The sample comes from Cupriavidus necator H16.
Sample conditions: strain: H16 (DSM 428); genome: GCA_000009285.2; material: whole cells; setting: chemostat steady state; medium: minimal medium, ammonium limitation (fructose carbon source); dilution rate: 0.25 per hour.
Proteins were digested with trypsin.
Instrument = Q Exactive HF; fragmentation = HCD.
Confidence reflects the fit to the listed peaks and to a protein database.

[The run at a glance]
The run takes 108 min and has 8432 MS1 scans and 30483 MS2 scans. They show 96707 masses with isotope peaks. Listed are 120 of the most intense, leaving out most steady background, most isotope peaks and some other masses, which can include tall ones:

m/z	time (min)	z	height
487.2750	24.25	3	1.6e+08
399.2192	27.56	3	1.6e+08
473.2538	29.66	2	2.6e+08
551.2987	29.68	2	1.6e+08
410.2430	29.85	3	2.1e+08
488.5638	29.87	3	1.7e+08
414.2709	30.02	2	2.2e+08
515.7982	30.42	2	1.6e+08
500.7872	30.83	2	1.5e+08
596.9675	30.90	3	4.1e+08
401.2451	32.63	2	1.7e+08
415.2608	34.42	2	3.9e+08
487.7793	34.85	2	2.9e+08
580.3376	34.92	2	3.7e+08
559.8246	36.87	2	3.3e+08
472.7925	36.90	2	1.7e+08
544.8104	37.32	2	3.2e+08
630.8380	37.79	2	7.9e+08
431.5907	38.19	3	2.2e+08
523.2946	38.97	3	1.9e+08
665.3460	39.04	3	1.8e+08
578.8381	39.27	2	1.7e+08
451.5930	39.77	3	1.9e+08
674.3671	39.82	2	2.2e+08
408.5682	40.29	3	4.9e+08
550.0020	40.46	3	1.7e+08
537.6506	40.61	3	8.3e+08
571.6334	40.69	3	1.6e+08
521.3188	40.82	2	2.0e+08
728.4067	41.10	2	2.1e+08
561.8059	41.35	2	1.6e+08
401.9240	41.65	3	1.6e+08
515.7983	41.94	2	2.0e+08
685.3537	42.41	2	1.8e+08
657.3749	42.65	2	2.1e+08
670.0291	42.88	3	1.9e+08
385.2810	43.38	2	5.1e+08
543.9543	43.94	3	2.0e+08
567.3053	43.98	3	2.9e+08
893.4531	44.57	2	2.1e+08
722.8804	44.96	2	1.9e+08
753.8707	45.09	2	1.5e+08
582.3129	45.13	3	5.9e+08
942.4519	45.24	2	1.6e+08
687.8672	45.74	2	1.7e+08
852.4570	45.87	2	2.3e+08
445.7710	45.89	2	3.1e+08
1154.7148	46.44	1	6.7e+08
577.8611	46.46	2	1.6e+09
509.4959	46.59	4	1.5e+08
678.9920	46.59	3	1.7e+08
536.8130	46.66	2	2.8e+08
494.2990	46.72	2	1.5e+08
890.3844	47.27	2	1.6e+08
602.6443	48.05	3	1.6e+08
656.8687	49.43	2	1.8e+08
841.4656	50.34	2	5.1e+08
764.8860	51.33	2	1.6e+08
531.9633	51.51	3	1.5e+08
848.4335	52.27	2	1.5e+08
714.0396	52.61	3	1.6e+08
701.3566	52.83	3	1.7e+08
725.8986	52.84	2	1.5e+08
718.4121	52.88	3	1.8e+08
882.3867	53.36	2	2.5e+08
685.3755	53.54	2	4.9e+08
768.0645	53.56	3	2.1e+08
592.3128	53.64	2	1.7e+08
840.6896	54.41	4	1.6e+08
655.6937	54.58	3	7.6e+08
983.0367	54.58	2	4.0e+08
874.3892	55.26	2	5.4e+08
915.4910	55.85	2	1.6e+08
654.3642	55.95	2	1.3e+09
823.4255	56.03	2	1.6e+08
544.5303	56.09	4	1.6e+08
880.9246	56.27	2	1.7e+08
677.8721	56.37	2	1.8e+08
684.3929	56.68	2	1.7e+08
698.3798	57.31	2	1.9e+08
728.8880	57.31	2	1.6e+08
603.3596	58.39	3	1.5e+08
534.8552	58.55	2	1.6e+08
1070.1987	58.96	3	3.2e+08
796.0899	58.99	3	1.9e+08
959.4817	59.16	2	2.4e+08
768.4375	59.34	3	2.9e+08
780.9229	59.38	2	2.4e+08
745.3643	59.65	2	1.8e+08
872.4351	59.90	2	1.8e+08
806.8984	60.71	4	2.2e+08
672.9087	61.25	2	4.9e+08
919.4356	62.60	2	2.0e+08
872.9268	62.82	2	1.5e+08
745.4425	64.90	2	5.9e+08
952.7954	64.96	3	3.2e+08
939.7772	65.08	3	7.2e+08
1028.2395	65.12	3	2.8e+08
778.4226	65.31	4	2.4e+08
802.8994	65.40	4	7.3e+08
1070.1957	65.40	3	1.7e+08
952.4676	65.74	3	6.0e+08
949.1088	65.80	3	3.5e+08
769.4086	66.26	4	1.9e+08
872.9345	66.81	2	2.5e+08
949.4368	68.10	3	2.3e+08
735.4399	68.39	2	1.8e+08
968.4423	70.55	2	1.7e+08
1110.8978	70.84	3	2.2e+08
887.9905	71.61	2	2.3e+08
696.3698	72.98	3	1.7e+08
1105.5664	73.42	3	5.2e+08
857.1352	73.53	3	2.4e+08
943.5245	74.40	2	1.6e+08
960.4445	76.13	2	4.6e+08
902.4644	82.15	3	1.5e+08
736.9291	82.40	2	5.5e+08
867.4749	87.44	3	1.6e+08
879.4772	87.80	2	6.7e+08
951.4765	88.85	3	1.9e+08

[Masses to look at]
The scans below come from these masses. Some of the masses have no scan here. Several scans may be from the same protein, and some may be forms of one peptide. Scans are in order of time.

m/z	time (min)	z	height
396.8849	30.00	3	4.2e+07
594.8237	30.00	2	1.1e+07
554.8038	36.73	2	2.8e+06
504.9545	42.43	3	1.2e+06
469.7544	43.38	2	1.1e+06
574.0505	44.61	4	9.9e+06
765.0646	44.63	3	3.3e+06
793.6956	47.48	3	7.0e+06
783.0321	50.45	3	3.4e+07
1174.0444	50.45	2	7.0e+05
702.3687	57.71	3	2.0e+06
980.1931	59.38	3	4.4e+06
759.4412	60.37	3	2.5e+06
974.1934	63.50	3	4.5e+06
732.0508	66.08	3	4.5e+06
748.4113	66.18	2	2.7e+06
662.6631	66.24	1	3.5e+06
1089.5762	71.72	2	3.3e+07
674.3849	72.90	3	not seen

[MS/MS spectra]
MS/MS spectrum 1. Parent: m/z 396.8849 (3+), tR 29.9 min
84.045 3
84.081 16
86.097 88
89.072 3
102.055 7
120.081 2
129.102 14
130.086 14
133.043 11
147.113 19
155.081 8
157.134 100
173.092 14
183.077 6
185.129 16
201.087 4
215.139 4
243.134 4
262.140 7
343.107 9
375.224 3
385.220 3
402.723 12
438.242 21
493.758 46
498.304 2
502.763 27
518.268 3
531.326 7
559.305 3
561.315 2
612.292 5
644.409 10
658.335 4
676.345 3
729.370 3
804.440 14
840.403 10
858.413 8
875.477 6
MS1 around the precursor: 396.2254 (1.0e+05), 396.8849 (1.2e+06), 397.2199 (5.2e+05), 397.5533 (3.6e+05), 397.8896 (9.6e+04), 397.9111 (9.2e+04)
Fragment matches:
  147.11 y1+
  262.14 y2+
  375.22 y3+
  531.33 y4+
  644.41 y5+
  804.44 y6+
  402.72 y6++
  875.48 y7+
  438.24 y7++
  502.76 y8++
  559.31 y9++
  185.13 b2+
  129.10 y1-H2O+
  130.09 y1-NH3+
  493.76 y8-H2O++
  157.13 a2+
  173.09 internal EA-CO
  183.08 internal EA-H2O
  201.09 internal EA
  215.14 internal IE-CO
  243.13 internal IE
  385.22 internal RLD
  498.30 internal LRLD
  84.05 Imm-E-H2O
  84.08 Imm-K-NH3
  86.10 Imm-L/I
  102.06 Imm-E
  133.04 Imm-C(cam)
Top candidate: AIEAC(cam)LRLDK
Confidence: firm
Close rivals: none in contention
Source protein: Phosphoenolpyruvate synthase (ppsA, Q0KA33)

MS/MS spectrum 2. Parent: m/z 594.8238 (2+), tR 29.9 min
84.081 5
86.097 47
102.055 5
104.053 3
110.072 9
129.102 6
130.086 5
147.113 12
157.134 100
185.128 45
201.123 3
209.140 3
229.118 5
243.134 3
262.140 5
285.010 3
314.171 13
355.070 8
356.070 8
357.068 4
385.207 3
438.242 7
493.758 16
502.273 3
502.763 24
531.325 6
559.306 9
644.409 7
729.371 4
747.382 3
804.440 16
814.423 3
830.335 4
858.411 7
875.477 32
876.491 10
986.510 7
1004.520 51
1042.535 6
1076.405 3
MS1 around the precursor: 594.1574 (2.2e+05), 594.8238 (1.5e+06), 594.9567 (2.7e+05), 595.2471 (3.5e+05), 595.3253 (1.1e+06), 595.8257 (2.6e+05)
Same neutral mass as scan 1, at another charge and at about the same time. Shared peaks include that scan's y2+, y4+, y5+, y6+, y7+, y7++, y8++ and y9++.
Fragment matches:
  147.11 y1+
  262.14 y2+
  531.33 y4+
  644.41 y5+
  804.44 y6+
  875.48 y7+
  438.24 y7++
  1004.52 y8+
  502.76 y8++
  559.31 y9++
  185.13 b2+
  314.17 b3+
  385.21 b4+
  814.42 b7+
  1042.54 b9+
  129.10 y1-H2O+
  130.09 y1-NH3+
  986.51 y8-H2O+
  493.76 y8-H2O++
  157.13 a2+
  201.12 internal LD-CO
  229.12 internal LD
  243.13 internal IE
  84.08 Imm-K-NH3
  86.10 Imm-L/I
  102.06 Imm-E
Top candidate: AIEAC(cam)LRLDK
Confidence: firm
Close rivals: none in contention
Source protein: Phosphoenolpyruvate synthase (ppsA, Q0KA33)

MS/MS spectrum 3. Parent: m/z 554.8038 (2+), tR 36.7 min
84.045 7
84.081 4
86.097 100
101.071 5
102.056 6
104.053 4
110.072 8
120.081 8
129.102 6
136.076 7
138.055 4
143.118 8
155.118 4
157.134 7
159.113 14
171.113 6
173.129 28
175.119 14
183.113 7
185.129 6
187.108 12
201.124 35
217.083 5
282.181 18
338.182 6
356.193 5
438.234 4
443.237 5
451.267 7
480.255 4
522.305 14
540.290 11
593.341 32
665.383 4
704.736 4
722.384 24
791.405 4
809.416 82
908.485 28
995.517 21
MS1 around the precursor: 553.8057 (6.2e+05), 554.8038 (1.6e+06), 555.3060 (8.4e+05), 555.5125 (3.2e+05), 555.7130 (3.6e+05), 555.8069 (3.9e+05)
Fragment matches:
  175.12 y1+
  338.18 y2+
  451.27 y3+
  522.31 y4+
  593.34 y5+
  722.38 y6+
  809.42 y7+
  908.49 y8+
  995.52 y9+
  201.12 b2+
  791.41 y7-H2O+
  183.11 b2-H2O+
  282.18 b3-H2O+
  173.13 a2+
  157.13 internal AL-CO
  159.11 internal SV-CO
  185.13 internal AL
  187.11 internal SV
  217.08 internal SE
  84.05 Imm-E-H2O
  86.10 Imm-L/I
  102.06 Imm-E
  136.08 Imm-Y
Top candidate: LSVSEAALYR
Confidence: firm
Close rivals: none in contention
Source protein: Nucleoid occlusion factor SlmA (slmA, Q0KF59)

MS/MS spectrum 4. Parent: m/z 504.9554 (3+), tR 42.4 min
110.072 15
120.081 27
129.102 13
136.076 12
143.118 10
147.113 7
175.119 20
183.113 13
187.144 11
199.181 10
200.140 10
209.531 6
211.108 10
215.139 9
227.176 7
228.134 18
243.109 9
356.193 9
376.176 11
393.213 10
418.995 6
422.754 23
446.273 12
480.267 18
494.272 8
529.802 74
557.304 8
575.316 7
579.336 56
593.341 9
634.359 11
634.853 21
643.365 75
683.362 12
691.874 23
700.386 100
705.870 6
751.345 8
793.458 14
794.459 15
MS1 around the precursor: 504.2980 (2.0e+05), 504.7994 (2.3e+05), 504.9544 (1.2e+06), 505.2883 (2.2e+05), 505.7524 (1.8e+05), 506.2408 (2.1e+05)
Fragment matches:
  175.12 y1+
  446.27 y4+
  575.32 y5+
  422.75 y7++
  480.27 y8++
  529.80 y9++
  579.34 y10++
  643.37 y11++
  700.39 y12++
  228.13 b2+
  356.19 b3+
  557.30 y5-H2O+
  634.36 y11-H2O++
  634.85 y11-NH3++
  691.87 y12-NH3++
  211.11 b2-NH3+
  200.14 a2+
  243.11 internal NQ
Top candidate: INQVVDRIEASLR
Confidence: firm
Close rivals: none in contention
Source protein: Nucleoid occlusion factor SlmA (slmA, Q0KF59)

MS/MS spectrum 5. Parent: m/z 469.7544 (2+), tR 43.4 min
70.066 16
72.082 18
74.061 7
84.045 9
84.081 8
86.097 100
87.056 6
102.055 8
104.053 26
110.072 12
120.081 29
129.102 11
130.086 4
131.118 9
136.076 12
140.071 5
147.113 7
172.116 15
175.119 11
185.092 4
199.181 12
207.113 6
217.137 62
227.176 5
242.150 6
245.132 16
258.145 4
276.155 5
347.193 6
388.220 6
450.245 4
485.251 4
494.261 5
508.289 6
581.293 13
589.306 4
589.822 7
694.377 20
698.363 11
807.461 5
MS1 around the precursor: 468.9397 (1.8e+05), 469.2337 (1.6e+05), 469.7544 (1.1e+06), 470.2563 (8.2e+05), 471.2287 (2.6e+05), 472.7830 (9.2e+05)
Fragment matches:
  147.11 y1+
  276.16 y2+
  347.19 y3+
  494.26 y4+
  581.29 y5+
  694.38 y6+
  807.46 y7+
  245.13 b2+
  129.10 y1-H2O+
  130.09 y1-NH3+
  258.15 y2-H2O+
  217.14 a2+
  199.18 internal LL-CO
  227.18 internal LL
  84.05 Imm-E-H2O
  84.08 Imm-K-NH3
  86.10 Imm-L/I
  102.06 Imm-E
  104.05 Imm-M
  120.08 Imm-F
Top candidate: MLLSFAEK
Confidence: firm
Close rivals: none in contention
Source protein: Nucleoid occlusion factor SlmA (slmA, Q0KF59)

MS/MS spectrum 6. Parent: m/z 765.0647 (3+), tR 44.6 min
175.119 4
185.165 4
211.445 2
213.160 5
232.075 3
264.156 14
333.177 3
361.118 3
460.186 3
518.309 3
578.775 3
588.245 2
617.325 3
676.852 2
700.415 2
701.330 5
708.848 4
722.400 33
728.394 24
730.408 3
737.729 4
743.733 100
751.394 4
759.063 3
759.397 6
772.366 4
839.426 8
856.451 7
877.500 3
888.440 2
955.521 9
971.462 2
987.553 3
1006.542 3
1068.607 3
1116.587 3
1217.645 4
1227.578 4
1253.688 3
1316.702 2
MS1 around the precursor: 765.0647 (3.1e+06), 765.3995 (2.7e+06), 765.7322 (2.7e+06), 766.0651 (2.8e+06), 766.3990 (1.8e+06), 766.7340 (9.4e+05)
Fragment matches:
  175.12 y1+
  518.31 y4+
  877.50 y7+
  1006.54 y8+
  264.16 b4++
  708.85 b12++
  888.44 b15++
  700.42 y6-CH4SO+
  743.73 precursor-CH4SO+++
  759.06 precursor-H2O+++
  759.40 precursor-NH3+++
Top candidate: RVRDEM(ox)GLTNVEIM(ox)VPFVR
Confidence: good
Close rivals: none in contention
Source protein: Phosphoenolpyruvate synthase (ppsA, Q0KA33)
Probable co-eluting peptide: LVVTESGILGQADVK, charge 2, m/z 764.93; its peaks: b2+ 213.16, y6+ 617.33, y7+ 730.41, y10+ 987.55, y11+ 1116.59, y12+ 1217.65, y13+ 1316.70

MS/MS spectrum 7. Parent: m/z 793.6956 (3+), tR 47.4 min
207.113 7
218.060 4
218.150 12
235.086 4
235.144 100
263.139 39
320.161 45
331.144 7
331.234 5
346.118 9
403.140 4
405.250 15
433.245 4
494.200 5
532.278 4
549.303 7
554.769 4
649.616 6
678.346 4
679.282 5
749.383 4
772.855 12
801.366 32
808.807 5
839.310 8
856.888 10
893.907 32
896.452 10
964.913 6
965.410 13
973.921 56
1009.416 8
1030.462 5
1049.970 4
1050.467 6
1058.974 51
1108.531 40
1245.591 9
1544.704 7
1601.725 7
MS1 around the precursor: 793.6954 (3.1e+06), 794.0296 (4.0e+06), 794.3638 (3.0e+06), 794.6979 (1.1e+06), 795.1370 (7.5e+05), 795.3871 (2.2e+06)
Fragment matches:
  218.15 y2+
  331.23 y3+
  549.30 y4+
  678.35 y5+
  749.38 y6+
  896.45 y7+
  1108.53 y9+
  554.77 y9++
  1245.59 y10+
  1544.70 y13+
  772.86 y13++
  1601.73 y14+
  801.37 y14++
  893.91 y16++
  973.92 y17++
  1030.46 y18++
  1058.97 y19++
  263.14 b2+
  320.16 b3+
  433.25 b4+
  532.28 y4-NH3+
  856.89 y15-NH3++
  964.91 y17-H2O++
  965.41 y17-NH3++
  1049.97 y19-H2O++
  1050.47 y19-NH3++
  235.14 a2+
  405.25 a4+
  218.06 internal C(cam)G
  331.14 internal GIC(cam)
  346.12 internal C(cam)GQ
  403.14 internal C(cam)GQG
Top candidate: YVGIC(cam)GQGPSDHPDFAEW(diox)LAK
Confidence: good
Close rivals: none in contention
Source protein: Phosphoenolpyruvate synthase (ppsA, Q0KA33)

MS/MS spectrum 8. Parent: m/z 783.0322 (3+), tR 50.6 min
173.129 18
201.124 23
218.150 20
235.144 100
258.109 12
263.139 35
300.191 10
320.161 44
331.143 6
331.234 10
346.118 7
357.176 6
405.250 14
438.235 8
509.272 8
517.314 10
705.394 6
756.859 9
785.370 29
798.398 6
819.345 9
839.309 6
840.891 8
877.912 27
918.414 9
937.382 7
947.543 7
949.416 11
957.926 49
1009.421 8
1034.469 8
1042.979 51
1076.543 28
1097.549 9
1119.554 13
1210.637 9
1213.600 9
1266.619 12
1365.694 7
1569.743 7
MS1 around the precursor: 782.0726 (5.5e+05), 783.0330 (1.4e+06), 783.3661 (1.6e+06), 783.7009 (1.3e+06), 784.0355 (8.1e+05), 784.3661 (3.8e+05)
Compared with scan 7, this peptide measures about 31.99 Da lighter. Shared peaks include scan 7's b2+, b3+, y2+ and y3+. Moved by the same mass, divided by the ion's charge: that scan's y4+ to 517.31, y9+ to 1076.54, y10+ to 1213.60, y13++ to 756.86, y14+ to 1569.74.
Fragment matches:
  218.15 y2+
  331.23 y3+
  517.31 y4+
  1076.54 y9+
  1213.60 y10+
  756.86 y13++
  1569.74 y14+
  785.37 y14++
  877.91 y16++
  957.93 y17++
  1042.98 y19++
  263.14 b2+
  320.16 b3+
  201.12 y2-NH3+
  840.89 y15-NH3++
  949.42 y17-NH3++
  1034.47 y19-NH3++
  235.14 a2+
  331.14 internal GIC(cam)
  346.12 internal C(cam)GQ
Top candidate: YVGIC(cam)GQGPSDHPDFAEWLAK
Confidence: firm
Close rivals: none in contention
Source protein: Phosphoenolpyruvate synthase (ppsA, Q0KA33)
Probable co-eluting peptide: TVVFGEIELTGTDGK, charge 2, m/z 783.41; its peaks: b3+ 300.19, y11+ 1119.55, y12+ 1266.62, y13+ 1365.69

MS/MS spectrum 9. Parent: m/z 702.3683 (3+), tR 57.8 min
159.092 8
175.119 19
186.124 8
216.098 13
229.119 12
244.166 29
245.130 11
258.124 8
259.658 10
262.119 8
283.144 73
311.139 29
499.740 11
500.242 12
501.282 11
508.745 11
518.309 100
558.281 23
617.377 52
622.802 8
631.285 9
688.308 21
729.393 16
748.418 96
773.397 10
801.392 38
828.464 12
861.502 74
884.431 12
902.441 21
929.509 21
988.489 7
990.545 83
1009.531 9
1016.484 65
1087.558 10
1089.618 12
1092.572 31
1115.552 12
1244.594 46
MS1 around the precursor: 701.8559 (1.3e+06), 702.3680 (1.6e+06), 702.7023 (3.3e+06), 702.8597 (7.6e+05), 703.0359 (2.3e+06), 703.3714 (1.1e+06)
Fragment matches:
  175.12 y1+
  518.31 y4+
  259.66 y4++
  617.38 y5+
  748.42 y6+
  861.50 y7+
  990.55 y8+
  1089.62 y9+
  500.24 b4+
  631.29 b5+
  688.31 b6+
  801.39 b7+
  902.44 b8+
  1016.48 b9+
  508.75 b9++
  1115.55 b10+
  558.28 b10++
  1244.59 b11+
  622.80 b11++
  501.28 y4-NH3+
  729.39 y13-NH3++
  884.43 b8-H2O+
  499.74 b9-H2O++
  773.40 a7+
  988.49 a9+
  1087.56 a10+
  216.10 internal TN
  229.12 internal VE
  245.13 internal IM
Top candidate: VRDEMGLTNVEIMVPFVR
Confidence: firm
Close rivals: none in contention
Source protein: Phosphoenolpyruvate synthase (ppsA, Q0KA33)

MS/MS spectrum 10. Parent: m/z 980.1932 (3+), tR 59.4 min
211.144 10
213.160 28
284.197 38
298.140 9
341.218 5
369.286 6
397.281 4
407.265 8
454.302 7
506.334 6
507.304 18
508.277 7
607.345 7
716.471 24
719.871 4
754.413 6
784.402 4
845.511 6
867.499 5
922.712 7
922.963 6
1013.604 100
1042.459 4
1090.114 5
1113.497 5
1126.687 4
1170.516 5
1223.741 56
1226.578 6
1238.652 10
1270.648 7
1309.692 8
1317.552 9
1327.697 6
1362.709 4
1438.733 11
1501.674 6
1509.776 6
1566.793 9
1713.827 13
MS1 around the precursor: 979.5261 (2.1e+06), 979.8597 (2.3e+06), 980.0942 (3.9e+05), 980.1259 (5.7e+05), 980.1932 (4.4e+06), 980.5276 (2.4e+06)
Fragment matches:
  407.27 y3+
  506.33 y4+
  716.47 y6+
  845.51 y7+
  1013.60 y9+
  507.30 y9++
  1126.69 y10+
  1223.74 y11+
  1270.65 y24++
  1362.71 y26++
  213.16 b2+
  284.20 b3+
  397.28 b4+
  454.30 b5+
  1238.65 b12+
  1309.69 b13+
  1438.73 b14+
  719.87 b14++
  1509.78 b15+
  1566.79 b16+
  1713.83 b17+
  369.29 a4+
  211.14 internal PL
  298.14 internal PAE
  341.22 internal VAIG
  508.28 internal PLPAE
  607.35 internal PAEPIV
Top candidate: IVAIGLNYADHAAEAGM(ox)PLPAEPIVFLK as its M+2 isotope
Confidence: firm
Close rivals: none in contention
Source protein: 2-Keto-4-pentenoate hydratase/2-oxohepta-3-ene-1,7-dioic acid hydratase (H16_A0072, Q0KFJ7)

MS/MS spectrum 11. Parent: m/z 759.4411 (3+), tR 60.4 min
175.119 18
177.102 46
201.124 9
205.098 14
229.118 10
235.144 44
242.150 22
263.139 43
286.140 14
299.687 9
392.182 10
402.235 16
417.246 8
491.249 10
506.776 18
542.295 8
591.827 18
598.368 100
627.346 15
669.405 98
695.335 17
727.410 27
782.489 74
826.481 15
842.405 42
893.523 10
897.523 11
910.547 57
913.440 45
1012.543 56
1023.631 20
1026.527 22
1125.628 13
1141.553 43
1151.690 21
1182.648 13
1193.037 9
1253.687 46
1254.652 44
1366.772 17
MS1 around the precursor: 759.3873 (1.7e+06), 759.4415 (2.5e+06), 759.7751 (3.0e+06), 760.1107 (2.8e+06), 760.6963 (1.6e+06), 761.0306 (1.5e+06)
Fragment matches:
  175.12 y1+
  598.37 y6+
  299.69 y6++
  669.41 y7+
  782.49 y8+
  910.55 y9+
  1023.63 y10+
  1151.69 y12+
  727.41 b7+
  826.48 b8+
  897.52 b9+
  1012.54 b10+
  506.78 b10++
  1125.63 b11+
  1182.65 b12+
  591.83 b12++
  1253.69 b13+
  627.35 b13++
  1366.77 b14+
  893.52 y9-NH3+
  177.10 b3-H2O++
  201.12 internal LS
  229.12 internal DL
  242.15 internal LQ
  286.14 internal VAD
Top candidate: VRDLSGVVADIGALQLAPAALAR
Confidence: firm
Close rivals: none in contention
Source protein: 2-Keto-4-pentenoate hydratase/2-oxohepta-3-ene-1,7-dioic acid hydratase (H16_A0072, Q0KFJ7)

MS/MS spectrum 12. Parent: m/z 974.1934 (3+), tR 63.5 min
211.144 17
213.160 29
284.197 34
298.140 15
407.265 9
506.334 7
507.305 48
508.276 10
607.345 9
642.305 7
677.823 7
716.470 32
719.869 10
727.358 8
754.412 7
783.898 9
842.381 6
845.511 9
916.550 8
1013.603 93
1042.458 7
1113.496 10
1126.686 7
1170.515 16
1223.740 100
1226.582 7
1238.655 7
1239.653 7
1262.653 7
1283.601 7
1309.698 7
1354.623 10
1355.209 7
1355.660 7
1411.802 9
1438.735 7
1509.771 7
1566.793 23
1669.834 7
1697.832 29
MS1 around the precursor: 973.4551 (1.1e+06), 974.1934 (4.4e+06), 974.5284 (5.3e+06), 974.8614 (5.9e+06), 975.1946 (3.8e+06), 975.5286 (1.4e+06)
Fragment matches:
  407.27 y3+
  506.33 y4+
  716.47 y6+
  845.51 y7+
  916.55 y8+
  1013.60 y9+
  507.31 y9++
  1126.69 y10+
  1223.74 y11+
  1411.80 y13+
  1262.65 y24++
  213.16 b2+
  284.20 b3+
  1238.66 b12+
  1309.70 b13+
  1438.74 b14+
  719.87 b14++
  1509.77 b15+
  1566.79 b16+
  783.90 b16++
  1697.83 b17+
  1669.83 a17+
  211.14 internal PL
  298.14 internal PAE
  508.28 internal PLPAE
  607.35 internal PAEPIV
  1239.65 b12+ isotope
Top candidate: IVAIGLNYADHAAEAGMPLPAEPIVFLK
Confidence: firm
Close rivals: none in contention
Source protein: 2-Keto-4-pentenoate hydratase/2-oxohepta-3-ene-1,7-dioic acid hydratase (H16_A0072, Q0KFJ7)

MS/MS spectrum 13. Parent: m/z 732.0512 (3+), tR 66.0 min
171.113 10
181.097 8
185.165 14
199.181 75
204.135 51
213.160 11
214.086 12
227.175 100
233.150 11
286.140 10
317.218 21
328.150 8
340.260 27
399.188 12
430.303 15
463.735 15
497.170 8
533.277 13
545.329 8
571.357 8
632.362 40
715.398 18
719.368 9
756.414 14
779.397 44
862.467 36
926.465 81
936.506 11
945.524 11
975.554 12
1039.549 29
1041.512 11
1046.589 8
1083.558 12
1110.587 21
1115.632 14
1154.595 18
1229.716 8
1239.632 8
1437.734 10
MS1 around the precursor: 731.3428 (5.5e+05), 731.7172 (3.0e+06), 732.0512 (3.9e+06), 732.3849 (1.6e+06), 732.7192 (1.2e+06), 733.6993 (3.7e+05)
Fragment matches:
  204.14 y2+
  317.22 y3+
  430.30 y4+
  545.33 y5+
  632.36 y6+
  779.40 y7+
  926.47 y8+
  463.74 y8++
  1039.55 y9+
  1110.59 y10+
  1239.63 y11+
  1437.73 y13+
  719.37 y13++
  227.18 b2+
  340.26 b3+
  756.41 b7+
  1083.56 b10+
  1154.60 b11+
  715.40 y7-CH4SO+
  862.47 y8-CH4SO+
  975.55 y9-CH4SO+
  1046.59 y10-CH4SO+
  936.51 b9-H2O+
  199.18 a2+
  171.11 internal LG
  185.17 internal IV-CO
  213.16 internal IV
  286.14 internal SPT
  328.15 internal PTE
  399.19 internal PTEA
  497.17 internal FM(ox)SD
Top candidate: ILIVDDSPTEALFM(ox)SDLLGK as its M+1 isotope
Confidence: firm
Close rivals: none in contention
Source protein: Response regulator (pilH, Q0KDN6)

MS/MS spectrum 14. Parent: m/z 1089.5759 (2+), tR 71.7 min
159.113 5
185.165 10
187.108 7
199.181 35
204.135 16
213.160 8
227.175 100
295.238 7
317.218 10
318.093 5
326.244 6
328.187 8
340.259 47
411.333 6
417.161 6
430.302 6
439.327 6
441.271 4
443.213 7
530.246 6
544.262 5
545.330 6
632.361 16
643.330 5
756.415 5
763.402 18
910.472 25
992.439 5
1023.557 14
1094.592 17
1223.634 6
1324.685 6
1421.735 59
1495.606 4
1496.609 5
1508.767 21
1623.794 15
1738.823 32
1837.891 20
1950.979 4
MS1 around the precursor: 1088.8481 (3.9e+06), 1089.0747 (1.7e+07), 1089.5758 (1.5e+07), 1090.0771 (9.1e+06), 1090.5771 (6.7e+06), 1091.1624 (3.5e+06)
Fragment matches:
  204.14 y2+
  317.22 y3+
  430.30 y4+
  545.33 y5+
  632.36 y6+
  763.40 y7+
  910.47 y8+
  1023.56 y9+
  1094.59 y10+
  1223.63 y11+
  1324.69 y12+
  1421.74 y13+
  1508.77 y14+
  1623.79 y15+
  1738.82 y16+
  1837.89 y17+
  1950.98 y18+
  227.18 b2+
  340.26 b3+
  439.33 b4+
  756.42 b7+
  187.11 y2-NH3+
  199.18 a2+
  411.33 a4+
  185.17 internal IV-CO
  213.16 internal IV
  318.09 internal DDS
  326.24 internal LIV
  328.19 internal IVD
  417.16 internal VDDS
  441.27 internal LIVD
  443.21 internal IVDD
Top candidate: ILIVDDSPTEALFMSDLLGK as its M+1 isotope
Confidence: firm
Close rivals: none in contention
Source protein: Response regulator (pilH, Q0KDN6)

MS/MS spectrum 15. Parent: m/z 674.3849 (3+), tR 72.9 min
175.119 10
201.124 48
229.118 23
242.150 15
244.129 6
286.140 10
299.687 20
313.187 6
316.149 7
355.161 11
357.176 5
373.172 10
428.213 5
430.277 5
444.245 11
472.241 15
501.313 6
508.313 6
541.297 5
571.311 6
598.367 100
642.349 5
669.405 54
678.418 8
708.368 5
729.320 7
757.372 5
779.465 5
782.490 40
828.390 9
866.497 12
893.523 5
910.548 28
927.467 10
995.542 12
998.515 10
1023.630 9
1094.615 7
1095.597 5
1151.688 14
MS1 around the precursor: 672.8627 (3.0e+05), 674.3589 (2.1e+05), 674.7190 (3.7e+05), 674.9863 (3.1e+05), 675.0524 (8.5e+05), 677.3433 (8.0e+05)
Relative to scan 11, the neutral mass is about 255.17 Da lighter. The peaks in common include that scan's y1+, y6+, y6++, y7+, y8+, y9+, y10+ and y12+. Moved by the same mass: that scan's b7+ to 472.24 (b5+ here), b8+ to 571.31 (b6+ here), b9+ to 642.35 (b7+ here), b10+ to 757.37 (b8+ here), b13+ to 998.52 (b11+ here).
Fragment matches:
  175.12 y1+
  430.28 y4+
  501.31 y5+
  598.37 y6+
  299.69 y6++
  669.41 y7+
  782.49 y8+
  910.55 y9+
  1023.63 y10+
  1151.69 y12+
  229.12 b2+
  316.15 b3+
  373.17 b4+
  472.24 b5+
  571.31 b6+
  642.35 b7+
  757.37 b8+
  998.52 b11+
  893.52 y9-NH3+
  355.16 b4-H2O+
  201.12 a2+
  444.25 a5+
  242.15 internal LQ
  244.13 internal SGV
  286.14 internal VAD
  313.19 internal ALQ
  357.18 internal ADIG
Top candidate: DLSGVVADIGALQLAPAALAR
Confidence: firm
Close rivals: none in contention
Source protein: 2-Keto-4-pentenoate hydratase/2-oxohepta-3-ene-1,7-dioic acid hydratase (H16_A0072, Q0KFJ7)

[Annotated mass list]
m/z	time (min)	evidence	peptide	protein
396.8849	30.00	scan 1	AIEAC(cam)LRLDK	ppsA
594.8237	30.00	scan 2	AIEAC(cam)LRLDK	ppsA
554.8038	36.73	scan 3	LSVSEAALYR	slmA
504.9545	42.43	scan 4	INQVVDRIEASLR	slmA
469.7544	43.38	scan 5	MLLSFAEK	slmA
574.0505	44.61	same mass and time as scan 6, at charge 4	RVRDEM(ox)GLTNVEIM(ox)VPFVR	ppsA
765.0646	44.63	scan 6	RVRDEM(ox)GLTNVEIM(ox)VPFVR	ppsA
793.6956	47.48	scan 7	YVGIC(cam)GQGPSDHPDFAEW(diox)LAK	ppsA
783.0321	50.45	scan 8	YVGIC(cam)GQGPSDHPDFAEWLAK	ppsA
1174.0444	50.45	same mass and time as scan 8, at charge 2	YVGIC(cam)GQGPSDHPDFAEWLAK	ppsA
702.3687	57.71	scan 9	VRDEMGLTNVEIMVPFVR	ppsA
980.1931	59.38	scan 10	IVAIGLNYADHAAEAGM(ox)PLPAEPIVFLK as its M+2 isotope	2-Keto-4-pentenoate hydratase/2-oxohepta-3-ene-1,7-dioic acid hydratase (Q0KFJ7)
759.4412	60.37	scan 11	VRDLSGVVADIGALQLAPAALAR	2-Keto-4-pentenoate hydratase/2-oxohepta-3-ene-1,7-dioic acid hydratase (Q0KFJ7)
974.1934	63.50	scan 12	IVAIGLNYADHAAEAGMPLPAEPIVFLK	2-Keto-4-pentenoate hydratase/2-oxohepta-3-ene-1,7-dioic acid hydratase (Q0KFJ7)
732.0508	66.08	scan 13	ILIVDDSPTEALFM(ox)SDLLGK as its M+1 isotope	pilH
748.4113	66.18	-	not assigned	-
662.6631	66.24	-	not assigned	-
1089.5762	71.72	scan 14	ILIVDDSPTEALFMSDLLGK as its M+1 isotope	pilH
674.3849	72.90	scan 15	DLSGVVADIGALQLAPAALAR	2-Keto-4-pentenoate hydratase/2-oxohepta-3-ene-1,7-dioic acid hydratase (Q0KFJ7)

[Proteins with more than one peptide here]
- Scans 1, 2, 6, 7, 8 and 9: 4 peptides of Phosphoenolpyruvate synthase (ppsA, Q0KA33). These scans cover residues 634-652 and 742-772 of its 794 residues.
- Scans 3, 4 and 5: 3 peptides of Nucleoid occlusion factor SlmA (slmA, Q0KF59). These scans cover residues 69-78, 122-129 and 153-165 of its 223 residues.
- Scans 10, 11, 12 and 15: 3 peptides of 2-Keto-4-pentenoate hydratase/2-oxohepta-3-ene-1,7-dioic acid hydratase (H16_A0072, Q0KFJ7). These scans cover residues 23-45 and 72-99 of its 282 residues.